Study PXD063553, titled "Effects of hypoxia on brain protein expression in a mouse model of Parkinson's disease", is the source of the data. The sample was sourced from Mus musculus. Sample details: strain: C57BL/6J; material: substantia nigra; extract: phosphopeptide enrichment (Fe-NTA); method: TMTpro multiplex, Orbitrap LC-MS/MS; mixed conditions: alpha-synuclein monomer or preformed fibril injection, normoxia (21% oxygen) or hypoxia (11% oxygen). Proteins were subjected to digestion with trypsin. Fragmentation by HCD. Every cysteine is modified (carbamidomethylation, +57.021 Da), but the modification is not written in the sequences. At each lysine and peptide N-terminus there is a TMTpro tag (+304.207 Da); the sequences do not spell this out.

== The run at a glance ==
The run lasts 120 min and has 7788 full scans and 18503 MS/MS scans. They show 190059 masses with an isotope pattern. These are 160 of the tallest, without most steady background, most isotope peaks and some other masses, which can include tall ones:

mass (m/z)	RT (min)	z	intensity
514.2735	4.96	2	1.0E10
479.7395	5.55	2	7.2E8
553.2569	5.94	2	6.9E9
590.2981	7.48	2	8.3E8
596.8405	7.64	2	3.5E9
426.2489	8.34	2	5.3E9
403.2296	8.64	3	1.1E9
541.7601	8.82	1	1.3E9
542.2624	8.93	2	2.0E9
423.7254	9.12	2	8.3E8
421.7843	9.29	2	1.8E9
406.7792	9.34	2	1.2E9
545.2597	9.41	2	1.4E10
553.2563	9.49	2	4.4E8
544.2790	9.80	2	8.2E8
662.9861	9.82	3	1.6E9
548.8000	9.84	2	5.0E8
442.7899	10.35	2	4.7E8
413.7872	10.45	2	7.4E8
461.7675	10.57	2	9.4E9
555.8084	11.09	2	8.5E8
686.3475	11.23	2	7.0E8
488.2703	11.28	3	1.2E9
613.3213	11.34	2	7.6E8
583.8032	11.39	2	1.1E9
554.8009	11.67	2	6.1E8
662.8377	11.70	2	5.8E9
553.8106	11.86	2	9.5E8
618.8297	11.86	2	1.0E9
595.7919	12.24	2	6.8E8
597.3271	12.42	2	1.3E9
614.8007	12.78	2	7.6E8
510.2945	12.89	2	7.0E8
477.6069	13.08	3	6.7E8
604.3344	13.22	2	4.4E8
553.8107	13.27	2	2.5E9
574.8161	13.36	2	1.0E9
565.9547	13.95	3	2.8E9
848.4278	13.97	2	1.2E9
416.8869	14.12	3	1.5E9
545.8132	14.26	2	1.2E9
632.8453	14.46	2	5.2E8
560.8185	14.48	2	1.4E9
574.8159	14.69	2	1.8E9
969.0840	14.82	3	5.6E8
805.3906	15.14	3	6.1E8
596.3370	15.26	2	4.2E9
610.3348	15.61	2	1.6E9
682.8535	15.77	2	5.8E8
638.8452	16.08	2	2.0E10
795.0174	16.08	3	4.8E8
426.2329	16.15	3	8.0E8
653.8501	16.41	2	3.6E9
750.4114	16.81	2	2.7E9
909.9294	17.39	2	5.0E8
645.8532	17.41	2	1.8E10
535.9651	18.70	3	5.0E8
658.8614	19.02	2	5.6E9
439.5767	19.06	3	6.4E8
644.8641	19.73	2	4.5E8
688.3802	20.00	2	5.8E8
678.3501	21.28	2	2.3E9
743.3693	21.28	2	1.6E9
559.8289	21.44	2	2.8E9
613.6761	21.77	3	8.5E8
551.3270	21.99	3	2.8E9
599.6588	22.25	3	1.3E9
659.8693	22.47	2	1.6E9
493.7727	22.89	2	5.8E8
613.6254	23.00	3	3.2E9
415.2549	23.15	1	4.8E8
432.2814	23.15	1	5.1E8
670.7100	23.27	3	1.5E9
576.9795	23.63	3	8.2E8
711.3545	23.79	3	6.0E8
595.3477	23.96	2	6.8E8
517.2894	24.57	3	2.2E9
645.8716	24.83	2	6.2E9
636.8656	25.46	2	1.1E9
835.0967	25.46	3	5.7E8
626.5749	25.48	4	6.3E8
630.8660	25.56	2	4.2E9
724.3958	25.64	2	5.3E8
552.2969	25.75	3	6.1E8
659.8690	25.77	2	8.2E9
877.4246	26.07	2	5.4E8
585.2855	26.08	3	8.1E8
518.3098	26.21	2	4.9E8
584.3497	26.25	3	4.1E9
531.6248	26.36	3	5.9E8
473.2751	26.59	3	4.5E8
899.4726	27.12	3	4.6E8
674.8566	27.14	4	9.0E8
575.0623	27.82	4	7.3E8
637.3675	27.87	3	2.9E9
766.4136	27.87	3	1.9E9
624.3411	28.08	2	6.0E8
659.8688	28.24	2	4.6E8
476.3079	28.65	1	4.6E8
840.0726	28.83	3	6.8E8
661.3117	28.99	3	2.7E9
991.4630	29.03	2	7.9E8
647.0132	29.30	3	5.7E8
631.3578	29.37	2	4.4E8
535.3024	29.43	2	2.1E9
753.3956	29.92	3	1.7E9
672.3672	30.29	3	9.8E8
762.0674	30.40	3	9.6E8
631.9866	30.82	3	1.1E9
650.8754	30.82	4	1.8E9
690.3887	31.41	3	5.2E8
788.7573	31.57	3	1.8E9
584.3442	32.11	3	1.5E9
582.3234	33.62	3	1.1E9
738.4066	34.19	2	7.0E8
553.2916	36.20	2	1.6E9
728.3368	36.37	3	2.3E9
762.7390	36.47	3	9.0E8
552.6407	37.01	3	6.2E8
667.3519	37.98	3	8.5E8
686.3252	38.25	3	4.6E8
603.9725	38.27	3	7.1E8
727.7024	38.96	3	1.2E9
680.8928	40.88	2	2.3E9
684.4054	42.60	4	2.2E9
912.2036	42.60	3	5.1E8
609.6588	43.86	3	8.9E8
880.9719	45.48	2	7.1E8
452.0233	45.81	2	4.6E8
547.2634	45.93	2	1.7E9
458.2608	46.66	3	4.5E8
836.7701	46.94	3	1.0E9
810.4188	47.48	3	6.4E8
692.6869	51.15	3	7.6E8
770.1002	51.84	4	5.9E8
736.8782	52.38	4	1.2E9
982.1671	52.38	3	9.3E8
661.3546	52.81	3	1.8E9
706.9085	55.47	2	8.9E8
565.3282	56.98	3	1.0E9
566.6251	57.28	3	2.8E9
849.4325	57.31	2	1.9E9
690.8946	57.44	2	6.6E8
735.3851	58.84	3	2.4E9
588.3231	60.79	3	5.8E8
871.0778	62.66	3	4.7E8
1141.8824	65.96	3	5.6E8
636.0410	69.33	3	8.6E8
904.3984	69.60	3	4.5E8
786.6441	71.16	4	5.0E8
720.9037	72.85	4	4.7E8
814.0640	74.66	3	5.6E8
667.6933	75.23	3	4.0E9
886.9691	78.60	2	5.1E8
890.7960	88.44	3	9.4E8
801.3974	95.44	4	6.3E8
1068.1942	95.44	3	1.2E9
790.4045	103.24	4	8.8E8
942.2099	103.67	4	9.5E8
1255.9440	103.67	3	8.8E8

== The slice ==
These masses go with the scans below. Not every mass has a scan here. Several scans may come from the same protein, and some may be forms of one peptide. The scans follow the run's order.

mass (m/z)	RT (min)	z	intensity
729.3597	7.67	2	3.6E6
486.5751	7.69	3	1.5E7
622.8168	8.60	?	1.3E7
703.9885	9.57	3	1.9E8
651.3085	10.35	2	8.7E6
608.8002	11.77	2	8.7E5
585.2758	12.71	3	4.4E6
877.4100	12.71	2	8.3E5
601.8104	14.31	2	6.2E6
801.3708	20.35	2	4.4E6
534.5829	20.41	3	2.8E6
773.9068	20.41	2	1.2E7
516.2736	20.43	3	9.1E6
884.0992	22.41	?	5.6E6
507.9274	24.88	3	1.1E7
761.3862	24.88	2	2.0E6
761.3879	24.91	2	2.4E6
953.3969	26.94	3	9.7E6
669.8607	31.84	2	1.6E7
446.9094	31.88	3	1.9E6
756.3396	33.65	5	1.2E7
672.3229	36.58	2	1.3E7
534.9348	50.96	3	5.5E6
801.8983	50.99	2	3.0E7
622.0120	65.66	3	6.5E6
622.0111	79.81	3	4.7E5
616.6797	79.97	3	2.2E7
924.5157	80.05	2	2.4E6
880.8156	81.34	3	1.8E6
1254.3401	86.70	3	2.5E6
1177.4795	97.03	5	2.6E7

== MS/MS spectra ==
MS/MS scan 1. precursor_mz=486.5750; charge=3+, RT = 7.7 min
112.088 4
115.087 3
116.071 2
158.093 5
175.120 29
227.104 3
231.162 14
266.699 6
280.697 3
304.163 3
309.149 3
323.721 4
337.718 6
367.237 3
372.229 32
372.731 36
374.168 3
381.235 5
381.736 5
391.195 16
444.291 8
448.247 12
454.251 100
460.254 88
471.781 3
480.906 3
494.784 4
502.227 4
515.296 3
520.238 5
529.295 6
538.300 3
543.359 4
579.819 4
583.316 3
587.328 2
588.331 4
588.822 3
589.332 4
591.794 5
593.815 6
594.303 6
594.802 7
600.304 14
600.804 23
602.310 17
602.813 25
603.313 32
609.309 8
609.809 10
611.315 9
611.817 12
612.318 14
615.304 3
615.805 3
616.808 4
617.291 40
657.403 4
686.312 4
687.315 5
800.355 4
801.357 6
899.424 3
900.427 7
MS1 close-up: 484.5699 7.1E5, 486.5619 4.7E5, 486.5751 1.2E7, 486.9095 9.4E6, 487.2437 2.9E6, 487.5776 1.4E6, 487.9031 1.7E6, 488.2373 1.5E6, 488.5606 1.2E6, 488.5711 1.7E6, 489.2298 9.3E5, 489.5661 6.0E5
Peak identities: y1 at 175.120, y2 at 304.163, y3 at 391.195, y4 at 520.238, y5 at 617.291, y5^2 at 309.149, b1^2 at 231.162, b2^2 at 280.697, b3^2 at 337.718, y1-17 at 158.093, y3-17 at 374.168, y4-18 at 502.227, y6-98 at 686.312, y7-98 at 800.355, y8-98 at 899.424, b2-17 at 543.359, b3-17 at 657.403, b4-98^2 at 372.229, Imm-R-17 at 112.088
Ranking:
#1 RVNS(ph)PESER (confidence 99%)

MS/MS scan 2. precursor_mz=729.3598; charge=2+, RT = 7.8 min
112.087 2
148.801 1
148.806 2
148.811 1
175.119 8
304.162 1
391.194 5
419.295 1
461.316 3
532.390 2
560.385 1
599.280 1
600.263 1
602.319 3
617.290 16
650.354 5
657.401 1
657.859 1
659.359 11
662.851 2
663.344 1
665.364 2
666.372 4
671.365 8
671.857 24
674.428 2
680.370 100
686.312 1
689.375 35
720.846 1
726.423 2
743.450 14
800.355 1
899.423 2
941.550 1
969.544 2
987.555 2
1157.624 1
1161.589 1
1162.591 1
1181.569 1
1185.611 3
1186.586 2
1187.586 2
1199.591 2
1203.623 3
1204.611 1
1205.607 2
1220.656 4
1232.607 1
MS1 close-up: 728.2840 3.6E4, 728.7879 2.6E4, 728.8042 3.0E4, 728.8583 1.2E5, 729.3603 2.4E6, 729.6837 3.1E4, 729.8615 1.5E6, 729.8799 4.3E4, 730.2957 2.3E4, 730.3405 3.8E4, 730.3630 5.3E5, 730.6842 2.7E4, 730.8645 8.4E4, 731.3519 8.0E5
The same neutral mass as scan 1, in a different charge state and at about the same time. Recurring here: scan 1's y1, y2, y3 and y5.
Peak identities: y1 at 175.119, y2 at 304.162, y3 at 391.194, y5 at 617.290, b1 at 461.316, b2 at 560.385, b3 at 674.428, y5-18 at 599.280, y5-17 at 600.263, y6-98 at 686.312, y7-98 at 800.355, y8-98 at 899.423, b3-17 at 657.401, b4-98 at 743.450, b6-98 at 969.544, b8-98 at 1185.611, a2 at 532.390, precursor-98^2 at 680.370, precursor-17^2 at 720.846, Imm-R-17 at 112.087
Ranking:
#1 RVNS(ph)PESER (confidence 99%)

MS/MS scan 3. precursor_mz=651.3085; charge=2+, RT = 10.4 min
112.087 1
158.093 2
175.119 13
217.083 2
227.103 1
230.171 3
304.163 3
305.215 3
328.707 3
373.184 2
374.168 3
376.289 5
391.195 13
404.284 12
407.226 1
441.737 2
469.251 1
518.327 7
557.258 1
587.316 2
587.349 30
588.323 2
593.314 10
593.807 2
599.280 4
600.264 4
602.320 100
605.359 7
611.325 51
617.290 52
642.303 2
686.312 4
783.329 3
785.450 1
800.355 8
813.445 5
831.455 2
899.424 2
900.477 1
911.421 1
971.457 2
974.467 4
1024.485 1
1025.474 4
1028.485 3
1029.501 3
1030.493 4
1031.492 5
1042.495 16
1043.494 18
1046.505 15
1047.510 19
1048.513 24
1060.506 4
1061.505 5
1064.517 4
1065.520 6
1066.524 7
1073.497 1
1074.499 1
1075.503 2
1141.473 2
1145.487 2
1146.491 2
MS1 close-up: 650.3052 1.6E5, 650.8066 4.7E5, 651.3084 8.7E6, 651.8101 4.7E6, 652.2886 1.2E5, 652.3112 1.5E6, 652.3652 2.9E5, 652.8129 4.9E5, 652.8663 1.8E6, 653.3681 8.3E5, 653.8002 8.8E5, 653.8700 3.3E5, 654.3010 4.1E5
Against scan 1, the neutral mass is about 156.10 Da lighter. Recurring here: scan 1's y1, y2, y3 and y5.
Peak identities: y1 at 175.119, y2 at 304.163, y3 at 391.195, y5 at 617.290, b1 at 404.284, b2 at 518.327, b5 at 911.421, y1-17 at 158.093, y3-18 at 373.184, y3-17 at 374.168, y5-18 at 599.280, y5-17 at 600.264, y6-98 at 686.312, y7-98 at 800.355, b3-98 at 587.349, b5-98 at 813.445, b6-98 at 900.477, a1 at 376.289, precursor-98^2 at 602.320, precursor-18^2 at 642.303, int. ES at 217.083, int. PE at 227.103, Imm-R-17 at 112.087, intact tag at 305.215
Ranking:
#1 VNS(ph)PESER (confidence 99%)

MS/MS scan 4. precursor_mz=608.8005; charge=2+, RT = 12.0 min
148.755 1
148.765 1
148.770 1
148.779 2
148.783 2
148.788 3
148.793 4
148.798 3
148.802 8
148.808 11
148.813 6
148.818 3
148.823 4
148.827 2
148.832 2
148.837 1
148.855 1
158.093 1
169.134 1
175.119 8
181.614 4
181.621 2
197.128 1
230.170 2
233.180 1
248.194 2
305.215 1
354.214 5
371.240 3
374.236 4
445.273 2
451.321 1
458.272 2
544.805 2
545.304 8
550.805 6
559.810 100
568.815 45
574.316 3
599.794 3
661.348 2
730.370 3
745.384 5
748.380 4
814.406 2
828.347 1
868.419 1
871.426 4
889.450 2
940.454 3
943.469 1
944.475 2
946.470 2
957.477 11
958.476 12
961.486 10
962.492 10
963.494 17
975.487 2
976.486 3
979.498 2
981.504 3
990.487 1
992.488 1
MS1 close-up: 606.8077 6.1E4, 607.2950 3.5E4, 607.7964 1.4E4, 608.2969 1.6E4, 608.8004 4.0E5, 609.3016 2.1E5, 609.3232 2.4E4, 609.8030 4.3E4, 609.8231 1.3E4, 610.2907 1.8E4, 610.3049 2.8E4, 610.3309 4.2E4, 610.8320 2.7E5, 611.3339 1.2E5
Peak identities: y1 at 175.119, y3 at 371.240, y4 at 458.272, y5 at 545.304, y7 at 745.384, y1-17 at 158.093, y3-17 at 354.214, b2-98 at 445.273, b3-98 at 574.316, b4-98 at 661.348, b5-98 at 748.380, b5-18 at 828.347, precursor-98^2 at 559.810, precursor-18^2 at 599.794, int. PV-28 at 169.134, int. PV at 197.128, intact tag at 305.215
Ranking:
#1 S(ph)AESSPVR (confidence 99%)

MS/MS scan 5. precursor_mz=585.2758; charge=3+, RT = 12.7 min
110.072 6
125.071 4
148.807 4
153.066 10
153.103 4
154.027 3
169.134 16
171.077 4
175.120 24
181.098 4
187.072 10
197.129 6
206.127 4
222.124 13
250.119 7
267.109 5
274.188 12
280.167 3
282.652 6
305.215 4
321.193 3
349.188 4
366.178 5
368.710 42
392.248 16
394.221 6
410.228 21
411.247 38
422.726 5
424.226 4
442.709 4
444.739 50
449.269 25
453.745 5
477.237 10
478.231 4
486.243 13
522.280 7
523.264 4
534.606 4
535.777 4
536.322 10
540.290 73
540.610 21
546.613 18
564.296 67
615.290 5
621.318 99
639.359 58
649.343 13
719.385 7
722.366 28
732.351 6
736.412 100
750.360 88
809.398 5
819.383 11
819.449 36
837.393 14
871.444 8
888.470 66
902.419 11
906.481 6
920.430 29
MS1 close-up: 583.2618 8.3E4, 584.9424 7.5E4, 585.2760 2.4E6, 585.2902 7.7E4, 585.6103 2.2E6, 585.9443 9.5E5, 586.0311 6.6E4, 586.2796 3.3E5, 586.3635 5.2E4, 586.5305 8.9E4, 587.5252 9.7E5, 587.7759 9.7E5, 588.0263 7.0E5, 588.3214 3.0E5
Peak identities: y1 at 175.120, y2 at 274.188, y3 at 411.247, y3^2 at 206.127, y4 at 540.290, y5 at 639.359, y6 at 736.412, y6^2 at 368.710, b1 at 392.248, b2 at 449.269, b3 at 564.296, b4 at 621.318, b5 at 750.360, b6 at 837.393, y3-17 at 394.221, y4-18 at 522.280, y4-17 at 523.264, y6-17 at 719.385, y7-98 at 819.449, y7-98^2 at 410.228, y8-98 at 906.481, y8-98^2 at 453.745, b5-18 at 732.351, b6-18 at 819.383, b7-98 at 920.430, a5 at 722.366, a6 at 809.398, int. PV-28 at 169.134, int. GE at 187.072, int. PV at 197.129, int. EH at 267.109, int. VEH at 366.178, Imm-H at 110.072, intact tag at 305.215
Ranking:
#1 SGDGEST(ph)PVEHVR (confidence 99%)

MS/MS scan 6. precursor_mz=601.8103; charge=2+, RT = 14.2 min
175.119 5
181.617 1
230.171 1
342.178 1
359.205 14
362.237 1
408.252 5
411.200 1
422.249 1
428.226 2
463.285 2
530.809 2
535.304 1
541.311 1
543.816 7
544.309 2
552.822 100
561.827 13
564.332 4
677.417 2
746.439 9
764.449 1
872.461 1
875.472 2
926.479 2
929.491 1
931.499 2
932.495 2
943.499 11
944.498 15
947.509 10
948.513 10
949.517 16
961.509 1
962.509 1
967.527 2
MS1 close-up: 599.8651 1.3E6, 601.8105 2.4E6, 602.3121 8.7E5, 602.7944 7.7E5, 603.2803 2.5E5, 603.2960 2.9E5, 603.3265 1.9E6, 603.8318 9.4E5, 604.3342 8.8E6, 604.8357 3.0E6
Peak identities: y1 at 175.119, y3 at 359.205, b1 at 362.237, b2 at 463.285, b3 at 564.332, b4 at 677.417, y3-17 at 342.178, y4-98 at 428.226, y5-98 at 541.311, b5-98 at 746.439, precursor-98^2 at 552.822
Ranking:
#1 GTTIS(ph)PSR (confidence 99%)

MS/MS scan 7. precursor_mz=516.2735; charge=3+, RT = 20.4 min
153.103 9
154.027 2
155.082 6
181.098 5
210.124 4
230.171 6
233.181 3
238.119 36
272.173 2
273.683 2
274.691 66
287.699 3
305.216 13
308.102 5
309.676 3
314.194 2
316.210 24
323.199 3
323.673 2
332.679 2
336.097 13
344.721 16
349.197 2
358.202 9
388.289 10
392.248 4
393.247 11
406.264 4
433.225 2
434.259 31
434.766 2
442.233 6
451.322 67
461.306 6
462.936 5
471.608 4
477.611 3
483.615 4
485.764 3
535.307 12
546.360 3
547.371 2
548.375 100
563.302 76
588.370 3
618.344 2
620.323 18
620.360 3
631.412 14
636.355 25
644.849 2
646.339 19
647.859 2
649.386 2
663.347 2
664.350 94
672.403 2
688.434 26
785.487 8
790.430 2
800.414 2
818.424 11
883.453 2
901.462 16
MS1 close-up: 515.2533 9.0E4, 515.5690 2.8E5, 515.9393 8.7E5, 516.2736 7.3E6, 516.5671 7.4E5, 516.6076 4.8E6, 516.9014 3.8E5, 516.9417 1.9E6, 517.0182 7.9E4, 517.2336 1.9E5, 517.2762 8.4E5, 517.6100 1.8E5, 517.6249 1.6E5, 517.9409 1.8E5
Peak identities: y1 at 451.322, y2 at 548.375, y2^2 at 274.691, y5^2 at 442.233, b1 at 434.259, b2 at 563.302, b3 at 664.350, b5 at 818.424, y3-98 at 631.412, y3-98^2 at 316.210, y4-98 at 688.434, y4-98^2 at 344.721, y5-98 at 785.487, y5-98^2 at 393.247, b3-18 at 646.339, b5-18 at 800.414, b6-98 at 901.462, a1 at 406.264, a2 at 535.307, a3 at 636.355, a5 at 790.430, precursor-98^3 at 483.615, int. PG at 155.082, int. PGT(ph) at 336.097, intact tag at 305.216
Ranking:
#1 EETPGT(ph)PK (confidence 99%)

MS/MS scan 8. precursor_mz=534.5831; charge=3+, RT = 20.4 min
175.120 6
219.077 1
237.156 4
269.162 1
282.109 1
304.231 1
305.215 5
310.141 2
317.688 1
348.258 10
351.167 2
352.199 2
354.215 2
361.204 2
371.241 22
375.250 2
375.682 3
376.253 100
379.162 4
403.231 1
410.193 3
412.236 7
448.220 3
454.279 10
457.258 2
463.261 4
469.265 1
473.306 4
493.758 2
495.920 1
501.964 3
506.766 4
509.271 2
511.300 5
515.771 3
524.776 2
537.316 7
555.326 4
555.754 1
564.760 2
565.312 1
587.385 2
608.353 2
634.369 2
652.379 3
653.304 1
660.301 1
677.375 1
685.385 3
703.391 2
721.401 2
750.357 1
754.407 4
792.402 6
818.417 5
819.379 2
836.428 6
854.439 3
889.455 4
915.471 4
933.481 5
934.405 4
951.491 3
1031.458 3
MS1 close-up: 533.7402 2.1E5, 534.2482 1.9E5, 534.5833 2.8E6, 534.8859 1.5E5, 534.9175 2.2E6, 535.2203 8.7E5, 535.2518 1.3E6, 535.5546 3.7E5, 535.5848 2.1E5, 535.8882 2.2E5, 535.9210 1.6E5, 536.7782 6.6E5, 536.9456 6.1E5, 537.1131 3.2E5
Peak identities: y1 at 175.120, y3 at 371.241, y5 at 653.304, y6 at 750.357, y6^2 at 375.682, b1 at 376.253, b2 at 473.306, b4 at 685.385, y3-17 at 354.215, y4-98 at 454.279, y5-98 at 555.326, y6-98 at 652.379, y7-98 at 819.379, y7-98^2 at 410.193, y8-98 at 934.405, y9-98 at 1031.458, y10-98^2 at 564.760, b5-98 at 754.407, a1 at 348.258, int. PPD at 310.141, intact tag at 305.215
Ranking:
#1 APPDS(ph)PTT(ph)PVR (confidence 95%)

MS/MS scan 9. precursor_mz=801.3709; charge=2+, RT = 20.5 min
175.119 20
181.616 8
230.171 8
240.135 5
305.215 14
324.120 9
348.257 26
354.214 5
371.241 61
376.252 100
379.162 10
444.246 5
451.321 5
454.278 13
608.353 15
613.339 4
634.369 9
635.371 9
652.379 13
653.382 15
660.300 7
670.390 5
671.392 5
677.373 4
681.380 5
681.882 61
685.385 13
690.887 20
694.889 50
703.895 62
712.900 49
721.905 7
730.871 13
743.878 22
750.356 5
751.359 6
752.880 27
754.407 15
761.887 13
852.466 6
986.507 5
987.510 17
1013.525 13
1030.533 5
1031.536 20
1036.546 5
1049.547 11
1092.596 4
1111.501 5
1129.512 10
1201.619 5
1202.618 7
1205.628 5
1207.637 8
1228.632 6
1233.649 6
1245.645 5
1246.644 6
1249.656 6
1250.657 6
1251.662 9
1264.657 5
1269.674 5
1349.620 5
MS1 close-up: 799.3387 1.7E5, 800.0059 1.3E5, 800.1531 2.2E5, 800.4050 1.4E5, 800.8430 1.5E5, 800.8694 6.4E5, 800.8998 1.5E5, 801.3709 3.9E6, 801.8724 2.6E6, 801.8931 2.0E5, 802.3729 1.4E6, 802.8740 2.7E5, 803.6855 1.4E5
The same neutral mass as scan 8, in a different charge state and at about the same time. Recurring here: scan 8's b1, b4, y1, y3 and y6.
Peak identities: y1 at 175.119, y3 at 371.241, y6 at 750.356, b1 at 376.252, b4 at 685.385, y3-17 at 354.214, y4-98 at 454.278, y6-98 at 652.379, b5-98 at 754.407, a1 at 348.257, intact tag at 305.215
Ranking:
#1 APPDS(ph)PTT(ph)PVR (confidence 98%)

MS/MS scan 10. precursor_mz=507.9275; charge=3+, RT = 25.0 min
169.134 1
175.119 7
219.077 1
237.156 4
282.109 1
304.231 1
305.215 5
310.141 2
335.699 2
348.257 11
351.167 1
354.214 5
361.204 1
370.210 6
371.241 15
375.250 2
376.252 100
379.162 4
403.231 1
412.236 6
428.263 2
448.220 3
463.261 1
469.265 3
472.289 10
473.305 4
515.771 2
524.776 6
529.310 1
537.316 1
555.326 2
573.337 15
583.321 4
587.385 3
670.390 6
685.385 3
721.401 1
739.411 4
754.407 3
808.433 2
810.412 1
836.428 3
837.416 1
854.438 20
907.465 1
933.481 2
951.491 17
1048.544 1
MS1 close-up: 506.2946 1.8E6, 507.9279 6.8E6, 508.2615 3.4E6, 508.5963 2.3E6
Compared with scan 9, the neutral mass is about 79.97 Da lighter. Recurring here: that scan's b1, b4, y1 and y3. Shifted by that mass: that scan's y6 to 670.390.
Peak identities: y1 at 175.119, y3 at 371.241, y4 at 472.289, y5 at 573.337, y6 at 670.390, y6^2 at 335.699, b1 at 376.252, b2 at 473.305, b4 at 685.385, y3-17 at 354.214, y5-18 at 555.326, y7-98 at 739.411, y7-98^2 at 370.210, y8-98 at 854.438, y9-98 at 951.491, y10-98 at 1048.544, y10-98^2 at 524.776, b5-98 at 754.407, a1 at 348.257, int. PPD at 310.141, intact tag at 305.215
Ranking:
#1 APPDS(ph)PTTPVR (confidence 99%)

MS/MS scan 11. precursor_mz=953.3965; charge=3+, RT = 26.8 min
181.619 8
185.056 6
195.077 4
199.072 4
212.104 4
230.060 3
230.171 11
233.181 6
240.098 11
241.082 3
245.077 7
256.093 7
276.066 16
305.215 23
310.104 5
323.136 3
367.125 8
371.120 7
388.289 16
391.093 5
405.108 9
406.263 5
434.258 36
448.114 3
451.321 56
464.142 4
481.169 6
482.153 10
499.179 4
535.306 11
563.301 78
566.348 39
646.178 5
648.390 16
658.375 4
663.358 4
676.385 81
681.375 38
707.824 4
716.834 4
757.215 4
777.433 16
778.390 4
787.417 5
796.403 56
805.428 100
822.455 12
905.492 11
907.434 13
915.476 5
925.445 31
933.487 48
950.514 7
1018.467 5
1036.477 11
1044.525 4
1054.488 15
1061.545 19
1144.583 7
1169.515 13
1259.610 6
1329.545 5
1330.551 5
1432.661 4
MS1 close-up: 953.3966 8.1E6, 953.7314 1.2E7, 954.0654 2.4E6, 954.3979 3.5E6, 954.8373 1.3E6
Peak identities: y1 at 451.321, y2 at 566.348, y3 at 681.375, y4 at 796.403, y5 at 925.445, y6 at 1054.488, y7 at 1169.515, y8 at 1329.545, b1 at 434.258, b2 at 563.301, b3 at 676.385, b4 at 805.428, b5 at 933.487, b6 at 1061.545, y4-18 at 778.390, y5-18 at 907.434, y6-18 at 1036.477, b3-18 at 658.375, b4-18 at 787.417, b5-18 at 915.476, b6-17 at 1044.525, b7-98 at 1144.583, b8-98 at 1259.610, a1 at 406.263, a2 at 535.306, a3 at 648.390, a4 at 777.433, a5 at 905.492, int. DE at 245.077, int. DC at 276.066, int. DCD at 391.093, int. CDE at 405.108, int. DGDC at 448.114, intact tag at 305.215, y8 13C at 1330.551
Ranking:
#1 EELEQQT(ph)DGDCDEEDDDK (confidence 99%)

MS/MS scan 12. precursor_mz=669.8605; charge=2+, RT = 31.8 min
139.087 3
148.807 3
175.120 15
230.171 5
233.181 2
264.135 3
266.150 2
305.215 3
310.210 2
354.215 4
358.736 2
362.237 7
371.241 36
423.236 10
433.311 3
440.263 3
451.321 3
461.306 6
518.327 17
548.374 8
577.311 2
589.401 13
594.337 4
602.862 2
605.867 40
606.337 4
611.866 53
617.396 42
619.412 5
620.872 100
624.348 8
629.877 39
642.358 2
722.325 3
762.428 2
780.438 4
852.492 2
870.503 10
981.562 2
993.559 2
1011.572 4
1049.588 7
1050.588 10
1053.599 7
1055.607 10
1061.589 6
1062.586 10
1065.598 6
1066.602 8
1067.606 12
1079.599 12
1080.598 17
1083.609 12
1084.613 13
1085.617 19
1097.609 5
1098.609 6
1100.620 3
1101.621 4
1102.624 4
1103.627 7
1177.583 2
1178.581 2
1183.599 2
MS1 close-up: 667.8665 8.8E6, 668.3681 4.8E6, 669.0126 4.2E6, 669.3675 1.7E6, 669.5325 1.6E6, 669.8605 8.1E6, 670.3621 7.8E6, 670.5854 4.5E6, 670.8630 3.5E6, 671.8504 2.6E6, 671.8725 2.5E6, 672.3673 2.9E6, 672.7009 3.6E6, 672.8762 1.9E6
Peak identities: y1 at 175.120, y3 at 371.241, y6 at 722.325, b1 at 362.237, b2 at 461.306, b3 at 518.327, b4 at 617.396, y3-17 at 354.215, y4-98 at 440.263, y6-98 at 624.348, y8-98 at 780.438, b7-98 at 870.503, a2 at 433.311, a4 at 589.401, precursor-98^2 at 620.872, intact tag at 305.215
Ranking:
#1 GVGVPSS(ph)PVR (confidence 98%)

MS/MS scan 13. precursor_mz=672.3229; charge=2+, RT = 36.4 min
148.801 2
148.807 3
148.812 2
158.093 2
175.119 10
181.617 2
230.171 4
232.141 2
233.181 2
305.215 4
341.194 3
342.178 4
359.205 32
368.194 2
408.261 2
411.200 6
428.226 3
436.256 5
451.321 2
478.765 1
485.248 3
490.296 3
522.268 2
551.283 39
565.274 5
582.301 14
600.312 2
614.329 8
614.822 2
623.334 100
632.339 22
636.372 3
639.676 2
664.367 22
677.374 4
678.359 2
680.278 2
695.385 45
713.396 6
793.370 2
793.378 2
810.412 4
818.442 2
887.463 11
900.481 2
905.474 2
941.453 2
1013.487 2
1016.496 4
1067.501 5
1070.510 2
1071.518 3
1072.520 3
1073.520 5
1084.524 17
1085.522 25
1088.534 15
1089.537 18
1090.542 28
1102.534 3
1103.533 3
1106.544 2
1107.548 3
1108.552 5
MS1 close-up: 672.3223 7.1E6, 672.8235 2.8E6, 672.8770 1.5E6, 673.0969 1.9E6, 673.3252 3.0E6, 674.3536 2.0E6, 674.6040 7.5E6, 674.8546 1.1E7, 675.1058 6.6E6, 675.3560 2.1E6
Peak identities: y1 at 175.119, y3 at 359.205, y6 at 680.278, y7 at 793.370, b1 at 436.256, b2 at 551.283, b3 at 664.367, b5 at 818.442, y1-17 at 158.093, y3-18 at 341.194, y3-17 at 342.178, y4-98 at 428.226, y5-98 at 485.248, y6-98 at 582.301, y7-98 at 695.385, y8-98 at 810.412, b6-98 at 887.463, a1 at 408.261, a3 at 636.372, precursor-98^2 at 623.334, intact tag at 305.215
Ranking:
#1 MDLPGS(ph)PSR (confidence 98%)

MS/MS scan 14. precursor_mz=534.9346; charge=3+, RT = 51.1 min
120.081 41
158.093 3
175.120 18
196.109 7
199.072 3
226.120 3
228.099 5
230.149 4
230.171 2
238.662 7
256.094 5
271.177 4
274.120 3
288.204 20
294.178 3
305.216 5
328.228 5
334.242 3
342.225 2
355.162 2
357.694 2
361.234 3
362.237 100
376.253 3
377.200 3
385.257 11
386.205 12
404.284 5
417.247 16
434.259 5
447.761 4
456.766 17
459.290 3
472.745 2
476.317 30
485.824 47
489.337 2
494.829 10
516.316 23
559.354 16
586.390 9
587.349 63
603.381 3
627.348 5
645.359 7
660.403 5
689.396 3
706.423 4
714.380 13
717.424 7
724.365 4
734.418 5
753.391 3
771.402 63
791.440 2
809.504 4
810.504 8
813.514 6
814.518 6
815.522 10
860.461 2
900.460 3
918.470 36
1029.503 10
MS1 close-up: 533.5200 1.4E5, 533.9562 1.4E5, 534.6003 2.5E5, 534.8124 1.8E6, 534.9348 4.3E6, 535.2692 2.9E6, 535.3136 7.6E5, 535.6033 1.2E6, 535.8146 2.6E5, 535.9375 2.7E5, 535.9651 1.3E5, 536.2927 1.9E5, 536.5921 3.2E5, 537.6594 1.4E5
Peak identities: y1 at 175.120, y2 at 288.204, y3 at 417.247, y4 at 516.316, y5 at 645.359, b1 at 362.237, b2 at 459.290, b3 at 587.349, b4 at 734.418, b5 at 791.440, y1-17 at 158.093, y2-17 at 271.177, y5-18 at 627.348, y6-98 at 714.380, y6-98^2 at 357.694, y7-98 at 771.402, y7-98^2 at 386.205, y8-98 at 918.470, b6-98 at 860.461, a1 at 334.242, a3 at 559.354, a4 at 706.423, int. PQ at 226.120, Imm-F at 120.081, intact tag at 305.216
Ranking:
#1 GPQFGS(ph)EVELR (confidence 99%)

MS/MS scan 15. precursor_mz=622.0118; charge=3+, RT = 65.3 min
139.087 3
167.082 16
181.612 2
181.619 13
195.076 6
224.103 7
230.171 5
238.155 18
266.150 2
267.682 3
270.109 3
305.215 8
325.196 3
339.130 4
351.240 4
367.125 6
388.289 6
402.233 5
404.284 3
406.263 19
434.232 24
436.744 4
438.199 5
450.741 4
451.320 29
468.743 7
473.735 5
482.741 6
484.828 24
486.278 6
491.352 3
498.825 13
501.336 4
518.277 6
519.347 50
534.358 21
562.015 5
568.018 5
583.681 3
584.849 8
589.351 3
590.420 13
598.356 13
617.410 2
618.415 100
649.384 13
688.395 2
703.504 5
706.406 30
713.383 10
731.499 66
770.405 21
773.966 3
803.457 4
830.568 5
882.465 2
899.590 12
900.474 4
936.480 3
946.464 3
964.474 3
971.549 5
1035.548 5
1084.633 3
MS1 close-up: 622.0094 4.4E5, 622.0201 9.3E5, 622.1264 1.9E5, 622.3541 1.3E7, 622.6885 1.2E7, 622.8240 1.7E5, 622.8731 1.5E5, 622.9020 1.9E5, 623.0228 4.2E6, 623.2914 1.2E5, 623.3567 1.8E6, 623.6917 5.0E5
Peak identities: y1 at 451.320, y2 at 598.356, y3 at 713.383, y4 at 770.405, y5^2 at 434.232, b1 at 406.263, b2 at 519.347, b3 at 618.415, b4 at 731.499, b5 at 830.568, y2-64 at 534.358, y3-64 at 649.384, y4-64 at 706.406, y5-64 at 803.457, y5-64^2 at 402.233, y6-98 at 936.480, y6-98^2 at 468.743, y7-98 at 1035.548, y7-98^2 at 518.277, b2-18 at 501.336, b6-98 at 899.590, a2 at 491.352, a3 at 590.420, a4 at 703.504, precursor-98^3 at 589.351, int. PGD at 270.109, intact tag at 305.215
Ranking:
#1 TLVLVS(ph)PGDM(ox)K (confidence 99%)

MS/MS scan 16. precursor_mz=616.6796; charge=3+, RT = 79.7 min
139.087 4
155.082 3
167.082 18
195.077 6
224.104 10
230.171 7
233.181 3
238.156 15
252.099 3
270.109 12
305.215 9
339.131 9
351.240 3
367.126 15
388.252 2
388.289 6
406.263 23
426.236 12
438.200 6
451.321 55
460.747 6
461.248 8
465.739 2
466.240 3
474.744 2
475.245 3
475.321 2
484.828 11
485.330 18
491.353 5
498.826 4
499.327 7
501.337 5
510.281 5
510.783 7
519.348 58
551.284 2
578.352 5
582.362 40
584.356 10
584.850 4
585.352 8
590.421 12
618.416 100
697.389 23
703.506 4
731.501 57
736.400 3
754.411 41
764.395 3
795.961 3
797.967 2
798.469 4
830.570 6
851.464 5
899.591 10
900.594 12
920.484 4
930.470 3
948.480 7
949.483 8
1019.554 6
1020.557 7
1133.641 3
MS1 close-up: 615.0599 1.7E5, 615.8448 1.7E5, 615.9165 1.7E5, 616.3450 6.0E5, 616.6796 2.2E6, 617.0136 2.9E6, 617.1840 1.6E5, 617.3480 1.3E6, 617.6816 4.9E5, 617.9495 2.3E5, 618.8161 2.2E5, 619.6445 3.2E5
Compared with scan 15, the neutral mass is about 16.00 Da lighter. Shared peaks include that scan's b1, b2, b3, b4, b5 and y1. Moved by the same mass, divided by the ion's charge: that scan's y2 to 582.362, y3 to 697.389, y4 to 754.411, y5^2 to 426.236.
Peak identities: y1 at 451.321, y2 at 582.362, y3 at 697.389, y4 at 754.411, y5 at 851.464, y5^2 at 426.236, b1 at 406.263, b2 at 519.348, b3 at 618.416, b4 at 731.501, b5 at 830.570, y4-18 at 736.400, y6-98 at 920.484, y6-98^2 at 460.747, y7-98 at 1019.554, y7-98^2 at 510.281, b2-18 at 501.337, b6-98 at 899.591, b8-18 at 1133.641, a2 at 491.353, a3 at 590.421, a4 at 703.506, int. PG at 155.082, int. PGD at 270.109, intact tag at 305.215, y7-98 13C at 1020.557
Ranking:
#1 TLVLVS(ph)PGDMK (confidence 99%)

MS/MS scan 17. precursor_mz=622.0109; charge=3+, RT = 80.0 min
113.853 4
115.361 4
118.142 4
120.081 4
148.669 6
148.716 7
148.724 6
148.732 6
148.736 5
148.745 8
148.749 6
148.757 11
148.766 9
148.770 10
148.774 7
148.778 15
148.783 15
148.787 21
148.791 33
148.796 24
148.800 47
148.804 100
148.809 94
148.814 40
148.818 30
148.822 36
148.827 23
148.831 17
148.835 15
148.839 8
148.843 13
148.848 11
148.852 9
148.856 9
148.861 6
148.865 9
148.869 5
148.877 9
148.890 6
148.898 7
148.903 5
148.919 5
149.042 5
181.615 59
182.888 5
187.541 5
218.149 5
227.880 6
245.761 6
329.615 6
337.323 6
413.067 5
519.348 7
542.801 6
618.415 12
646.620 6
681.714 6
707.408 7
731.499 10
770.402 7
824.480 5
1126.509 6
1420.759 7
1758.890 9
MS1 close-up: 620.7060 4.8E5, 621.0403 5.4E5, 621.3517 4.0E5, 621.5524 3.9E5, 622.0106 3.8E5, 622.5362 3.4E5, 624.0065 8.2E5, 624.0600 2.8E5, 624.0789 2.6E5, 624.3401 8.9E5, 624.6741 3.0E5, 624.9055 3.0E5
Same precursor as scan 15, but 15 min later. Recurring here: scan 15's b2, b3, b4 and y4.
Peak identities: y4 at 770.402, b2 at 519.348, b3 at 618.415, b4 at 731.499
Ranking:
#1 TLVLVS(ph)PGDM(ox)K (confidence 90%)

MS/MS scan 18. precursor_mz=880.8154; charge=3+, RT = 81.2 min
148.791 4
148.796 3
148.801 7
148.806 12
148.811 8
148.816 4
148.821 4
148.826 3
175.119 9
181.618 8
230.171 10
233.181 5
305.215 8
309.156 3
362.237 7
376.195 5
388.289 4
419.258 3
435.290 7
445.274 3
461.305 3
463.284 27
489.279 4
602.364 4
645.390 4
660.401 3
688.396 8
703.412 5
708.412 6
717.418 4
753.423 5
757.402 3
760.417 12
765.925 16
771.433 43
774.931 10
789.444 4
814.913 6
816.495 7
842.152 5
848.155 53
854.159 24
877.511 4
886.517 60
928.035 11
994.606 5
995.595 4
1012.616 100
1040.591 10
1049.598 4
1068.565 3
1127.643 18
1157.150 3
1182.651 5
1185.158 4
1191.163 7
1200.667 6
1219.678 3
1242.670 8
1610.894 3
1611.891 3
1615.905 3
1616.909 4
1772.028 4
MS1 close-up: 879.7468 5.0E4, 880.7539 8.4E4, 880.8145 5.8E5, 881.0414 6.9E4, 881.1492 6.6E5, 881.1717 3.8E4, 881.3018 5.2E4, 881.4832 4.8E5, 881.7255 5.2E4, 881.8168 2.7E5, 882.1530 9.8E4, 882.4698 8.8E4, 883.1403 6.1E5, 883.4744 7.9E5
Peak identities: y1 at 175.119, y3 at 376.195, y4 at 489.279, y5 at 602.364, y6 at 703.412, y7 at 816.495, y9 at 1012.616, y10 at 1127.643, y11 at 1242.670, y13 at 1772.028, y13^2 at 886.517, b1 at 362.237, b2 at 463.284, b4 at 688.396, b8^2 at 757.402, b9^2 at 814.913, y9-18 at 994.606, y9-17 at 995.595, y13-18^2 at 877.511, y14-98^2 at 928.035, y16-98^2 at 1040.591, b2-18 at 445.274, b5-98 at 771.433, b8-98^2 at 708.412, b9-98^2 at 765.925, a2 at 435.290, a4 at 660.401, precursor-98^3 at 848.155, int. PKD at 645.390, int. PKDD at 760.417, intact tag at 305.215
Ranking:
#1 GTPQT(ph)PKDDPVLTLLSNR (confidence 99%)

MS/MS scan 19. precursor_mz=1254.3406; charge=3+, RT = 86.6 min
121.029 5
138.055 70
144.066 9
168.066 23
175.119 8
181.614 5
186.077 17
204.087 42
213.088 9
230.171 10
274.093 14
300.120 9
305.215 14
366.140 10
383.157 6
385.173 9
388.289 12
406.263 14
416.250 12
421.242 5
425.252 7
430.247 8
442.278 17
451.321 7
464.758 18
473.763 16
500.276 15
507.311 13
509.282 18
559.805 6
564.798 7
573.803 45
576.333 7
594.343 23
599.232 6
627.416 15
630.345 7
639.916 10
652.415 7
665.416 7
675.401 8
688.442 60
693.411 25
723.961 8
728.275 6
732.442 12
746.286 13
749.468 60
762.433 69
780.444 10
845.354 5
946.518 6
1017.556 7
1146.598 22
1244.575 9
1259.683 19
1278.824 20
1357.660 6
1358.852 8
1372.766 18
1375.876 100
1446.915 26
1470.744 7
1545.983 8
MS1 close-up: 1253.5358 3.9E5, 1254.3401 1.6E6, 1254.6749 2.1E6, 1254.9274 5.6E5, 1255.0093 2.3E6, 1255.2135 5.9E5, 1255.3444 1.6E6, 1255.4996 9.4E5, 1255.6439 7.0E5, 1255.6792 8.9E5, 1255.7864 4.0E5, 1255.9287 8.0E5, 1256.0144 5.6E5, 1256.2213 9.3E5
Peak identities: y1 at 175.119, y4 at 442.278, y6 at 652.415, y7 at 749.468, y9 at 1278.824, y9^2 at 639.916, y10 at 1375.876, y10^2 at 688.442, y11 at 1446.915, y11^2 at 723.961, y12 at 1545.983, b1 at 406.263, b2 at 507.311, b3 at 594.343, b4 at 693.411, b9 at 1244.575, b10 at 1357.660, b11 at 1470.744, y4-17 at 425.252, y7-17 at 732.442, y10-17 at 1358.852, b3-18 at 576.333, b4-18 at 675.401, b5-98 at 762.433, b7-98 at 946.518, b8-98 at 1017.556, b9-98 at 1146.598, b10-98 at 1259.683, b11-98 at 1372.766, a4 at 665.416, int. PD at 213.088, int. PDS at 300.120, int. PSAE at 385.173, int. PPK at 627.416, intact tag at 305.215
Ranking:
#1 TTSVS(ph)PSAELLPDSTSEEVAPPKPPLPGIR (confidence 60%)
#2 TTSVSPS(ph)AELLPDSTSEEVAPPKPPLPGIR (confidence 40%)
These differ only in where the modification sits.

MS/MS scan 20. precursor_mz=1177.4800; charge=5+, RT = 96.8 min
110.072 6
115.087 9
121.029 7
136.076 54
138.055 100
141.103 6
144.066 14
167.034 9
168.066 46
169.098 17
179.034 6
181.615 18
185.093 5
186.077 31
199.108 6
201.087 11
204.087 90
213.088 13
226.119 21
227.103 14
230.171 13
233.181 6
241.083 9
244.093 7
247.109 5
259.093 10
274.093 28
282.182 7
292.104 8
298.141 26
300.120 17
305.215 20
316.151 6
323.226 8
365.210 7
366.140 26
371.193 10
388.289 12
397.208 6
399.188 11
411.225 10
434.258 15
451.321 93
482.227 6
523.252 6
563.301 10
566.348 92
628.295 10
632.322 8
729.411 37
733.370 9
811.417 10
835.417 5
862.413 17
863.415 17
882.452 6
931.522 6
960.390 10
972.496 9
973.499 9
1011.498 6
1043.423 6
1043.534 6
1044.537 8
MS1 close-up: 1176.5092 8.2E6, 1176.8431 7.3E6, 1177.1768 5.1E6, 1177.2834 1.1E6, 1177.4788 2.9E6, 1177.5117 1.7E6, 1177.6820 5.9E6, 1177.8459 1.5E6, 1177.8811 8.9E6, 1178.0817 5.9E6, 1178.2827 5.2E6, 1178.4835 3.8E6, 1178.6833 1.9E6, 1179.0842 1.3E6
Peak identities: none made
Ranking: no peptide assigned

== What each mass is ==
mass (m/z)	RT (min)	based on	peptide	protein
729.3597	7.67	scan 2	RVNS(ph)PESER	Ttbk1
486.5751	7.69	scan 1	RVNS(ph)PESER	Ttbk1
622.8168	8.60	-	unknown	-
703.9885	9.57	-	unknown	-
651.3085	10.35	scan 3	VNS(ph)PESER	Ttbk1
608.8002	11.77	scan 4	S(ph)AESSPVR	a variant or close relative of Ttbk1
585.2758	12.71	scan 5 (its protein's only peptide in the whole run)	SGDGEST(ph)PVEHVR	Cyfip1 (rests on one peptide)
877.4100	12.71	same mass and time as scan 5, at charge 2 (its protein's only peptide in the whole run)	SGDGEST(ph)PVEHVR	Cyfip1 (rests on one peptide)
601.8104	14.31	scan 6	GTTIS(ph)PSR	Ttbk1
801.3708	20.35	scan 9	APPDS(ph)PTT(ph)PVR	Ttbk1
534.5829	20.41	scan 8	APPDS(ph)PTT(ph)PVR	Ttbk1
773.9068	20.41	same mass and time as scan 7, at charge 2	EETPGT(ph)PK	Sec62
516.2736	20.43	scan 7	EETPGT(ph)PK	Sec62
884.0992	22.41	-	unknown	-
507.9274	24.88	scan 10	APPDS(ph)PTTPVR	Ttbk1
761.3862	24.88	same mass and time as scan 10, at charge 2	APPDS(ph)PTTPVR	Ttbk1
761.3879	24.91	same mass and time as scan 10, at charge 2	APPDS(ph)PTTPVR	Ttbk1
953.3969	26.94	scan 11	EELEQQT(ph)DGDCDEEDDDK	Sec62
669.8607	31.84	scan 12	GVGVPSS(ph)PVR	Ttbk1
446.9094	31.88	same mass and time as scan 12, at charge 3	GVGVPSS(ph)PVR	Ttbk1
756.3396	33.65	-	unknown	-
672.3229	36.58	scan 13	MDLPGS(ph)PSR	Ttbk1
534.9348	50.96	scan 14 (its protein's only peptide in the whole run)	GPQFGS(ph)EVELR	Ace (rests on one peptide)
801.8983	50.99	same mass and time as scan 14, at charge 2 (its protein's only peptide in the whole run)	GPQFGS(ph)EVELR	Ace (rests on one peptide)
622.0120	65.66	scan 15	TLVLVS(ph)PGDM(ox)K	Ttbk1
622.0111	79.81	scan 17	TLVLVS(ph)PGDM(ox)K	Ttbk1
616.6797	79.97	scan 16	TLVLVS(ph)PGDMK	Ttbk1
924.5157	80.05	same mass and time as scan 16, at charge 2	TLVLVS(ph)PGDMK	Ttbk1
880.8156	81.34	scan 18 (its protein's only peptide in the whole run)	GTPQT(ph)PKDDPVLTLLSNR	Cnnm1 (rests on one peptide)
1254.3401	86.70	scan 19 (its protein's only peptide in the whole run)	TTSVS(ph)PSAELLPDSTSEEVAPPKPPLPGIR (site uncertain)	Rapgef1 (rests on one peptide)
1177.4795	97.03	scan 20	unknown	-

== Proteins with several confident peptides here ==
- Scans 1, 2, 3, 4, 6, 8, 9, 10, 12, 13, 15, 16 and 17: 8 peptides of Tau-tubulin kinase 1 (Ttbk1, Q6PCN3) or of its close relatives.
- Scans 7 and 11: 2 peptides of Translocation protein SEC62 (Sec62, Q8BU14). These scans cover residues 153-160 and 369-386 of its 398 residues.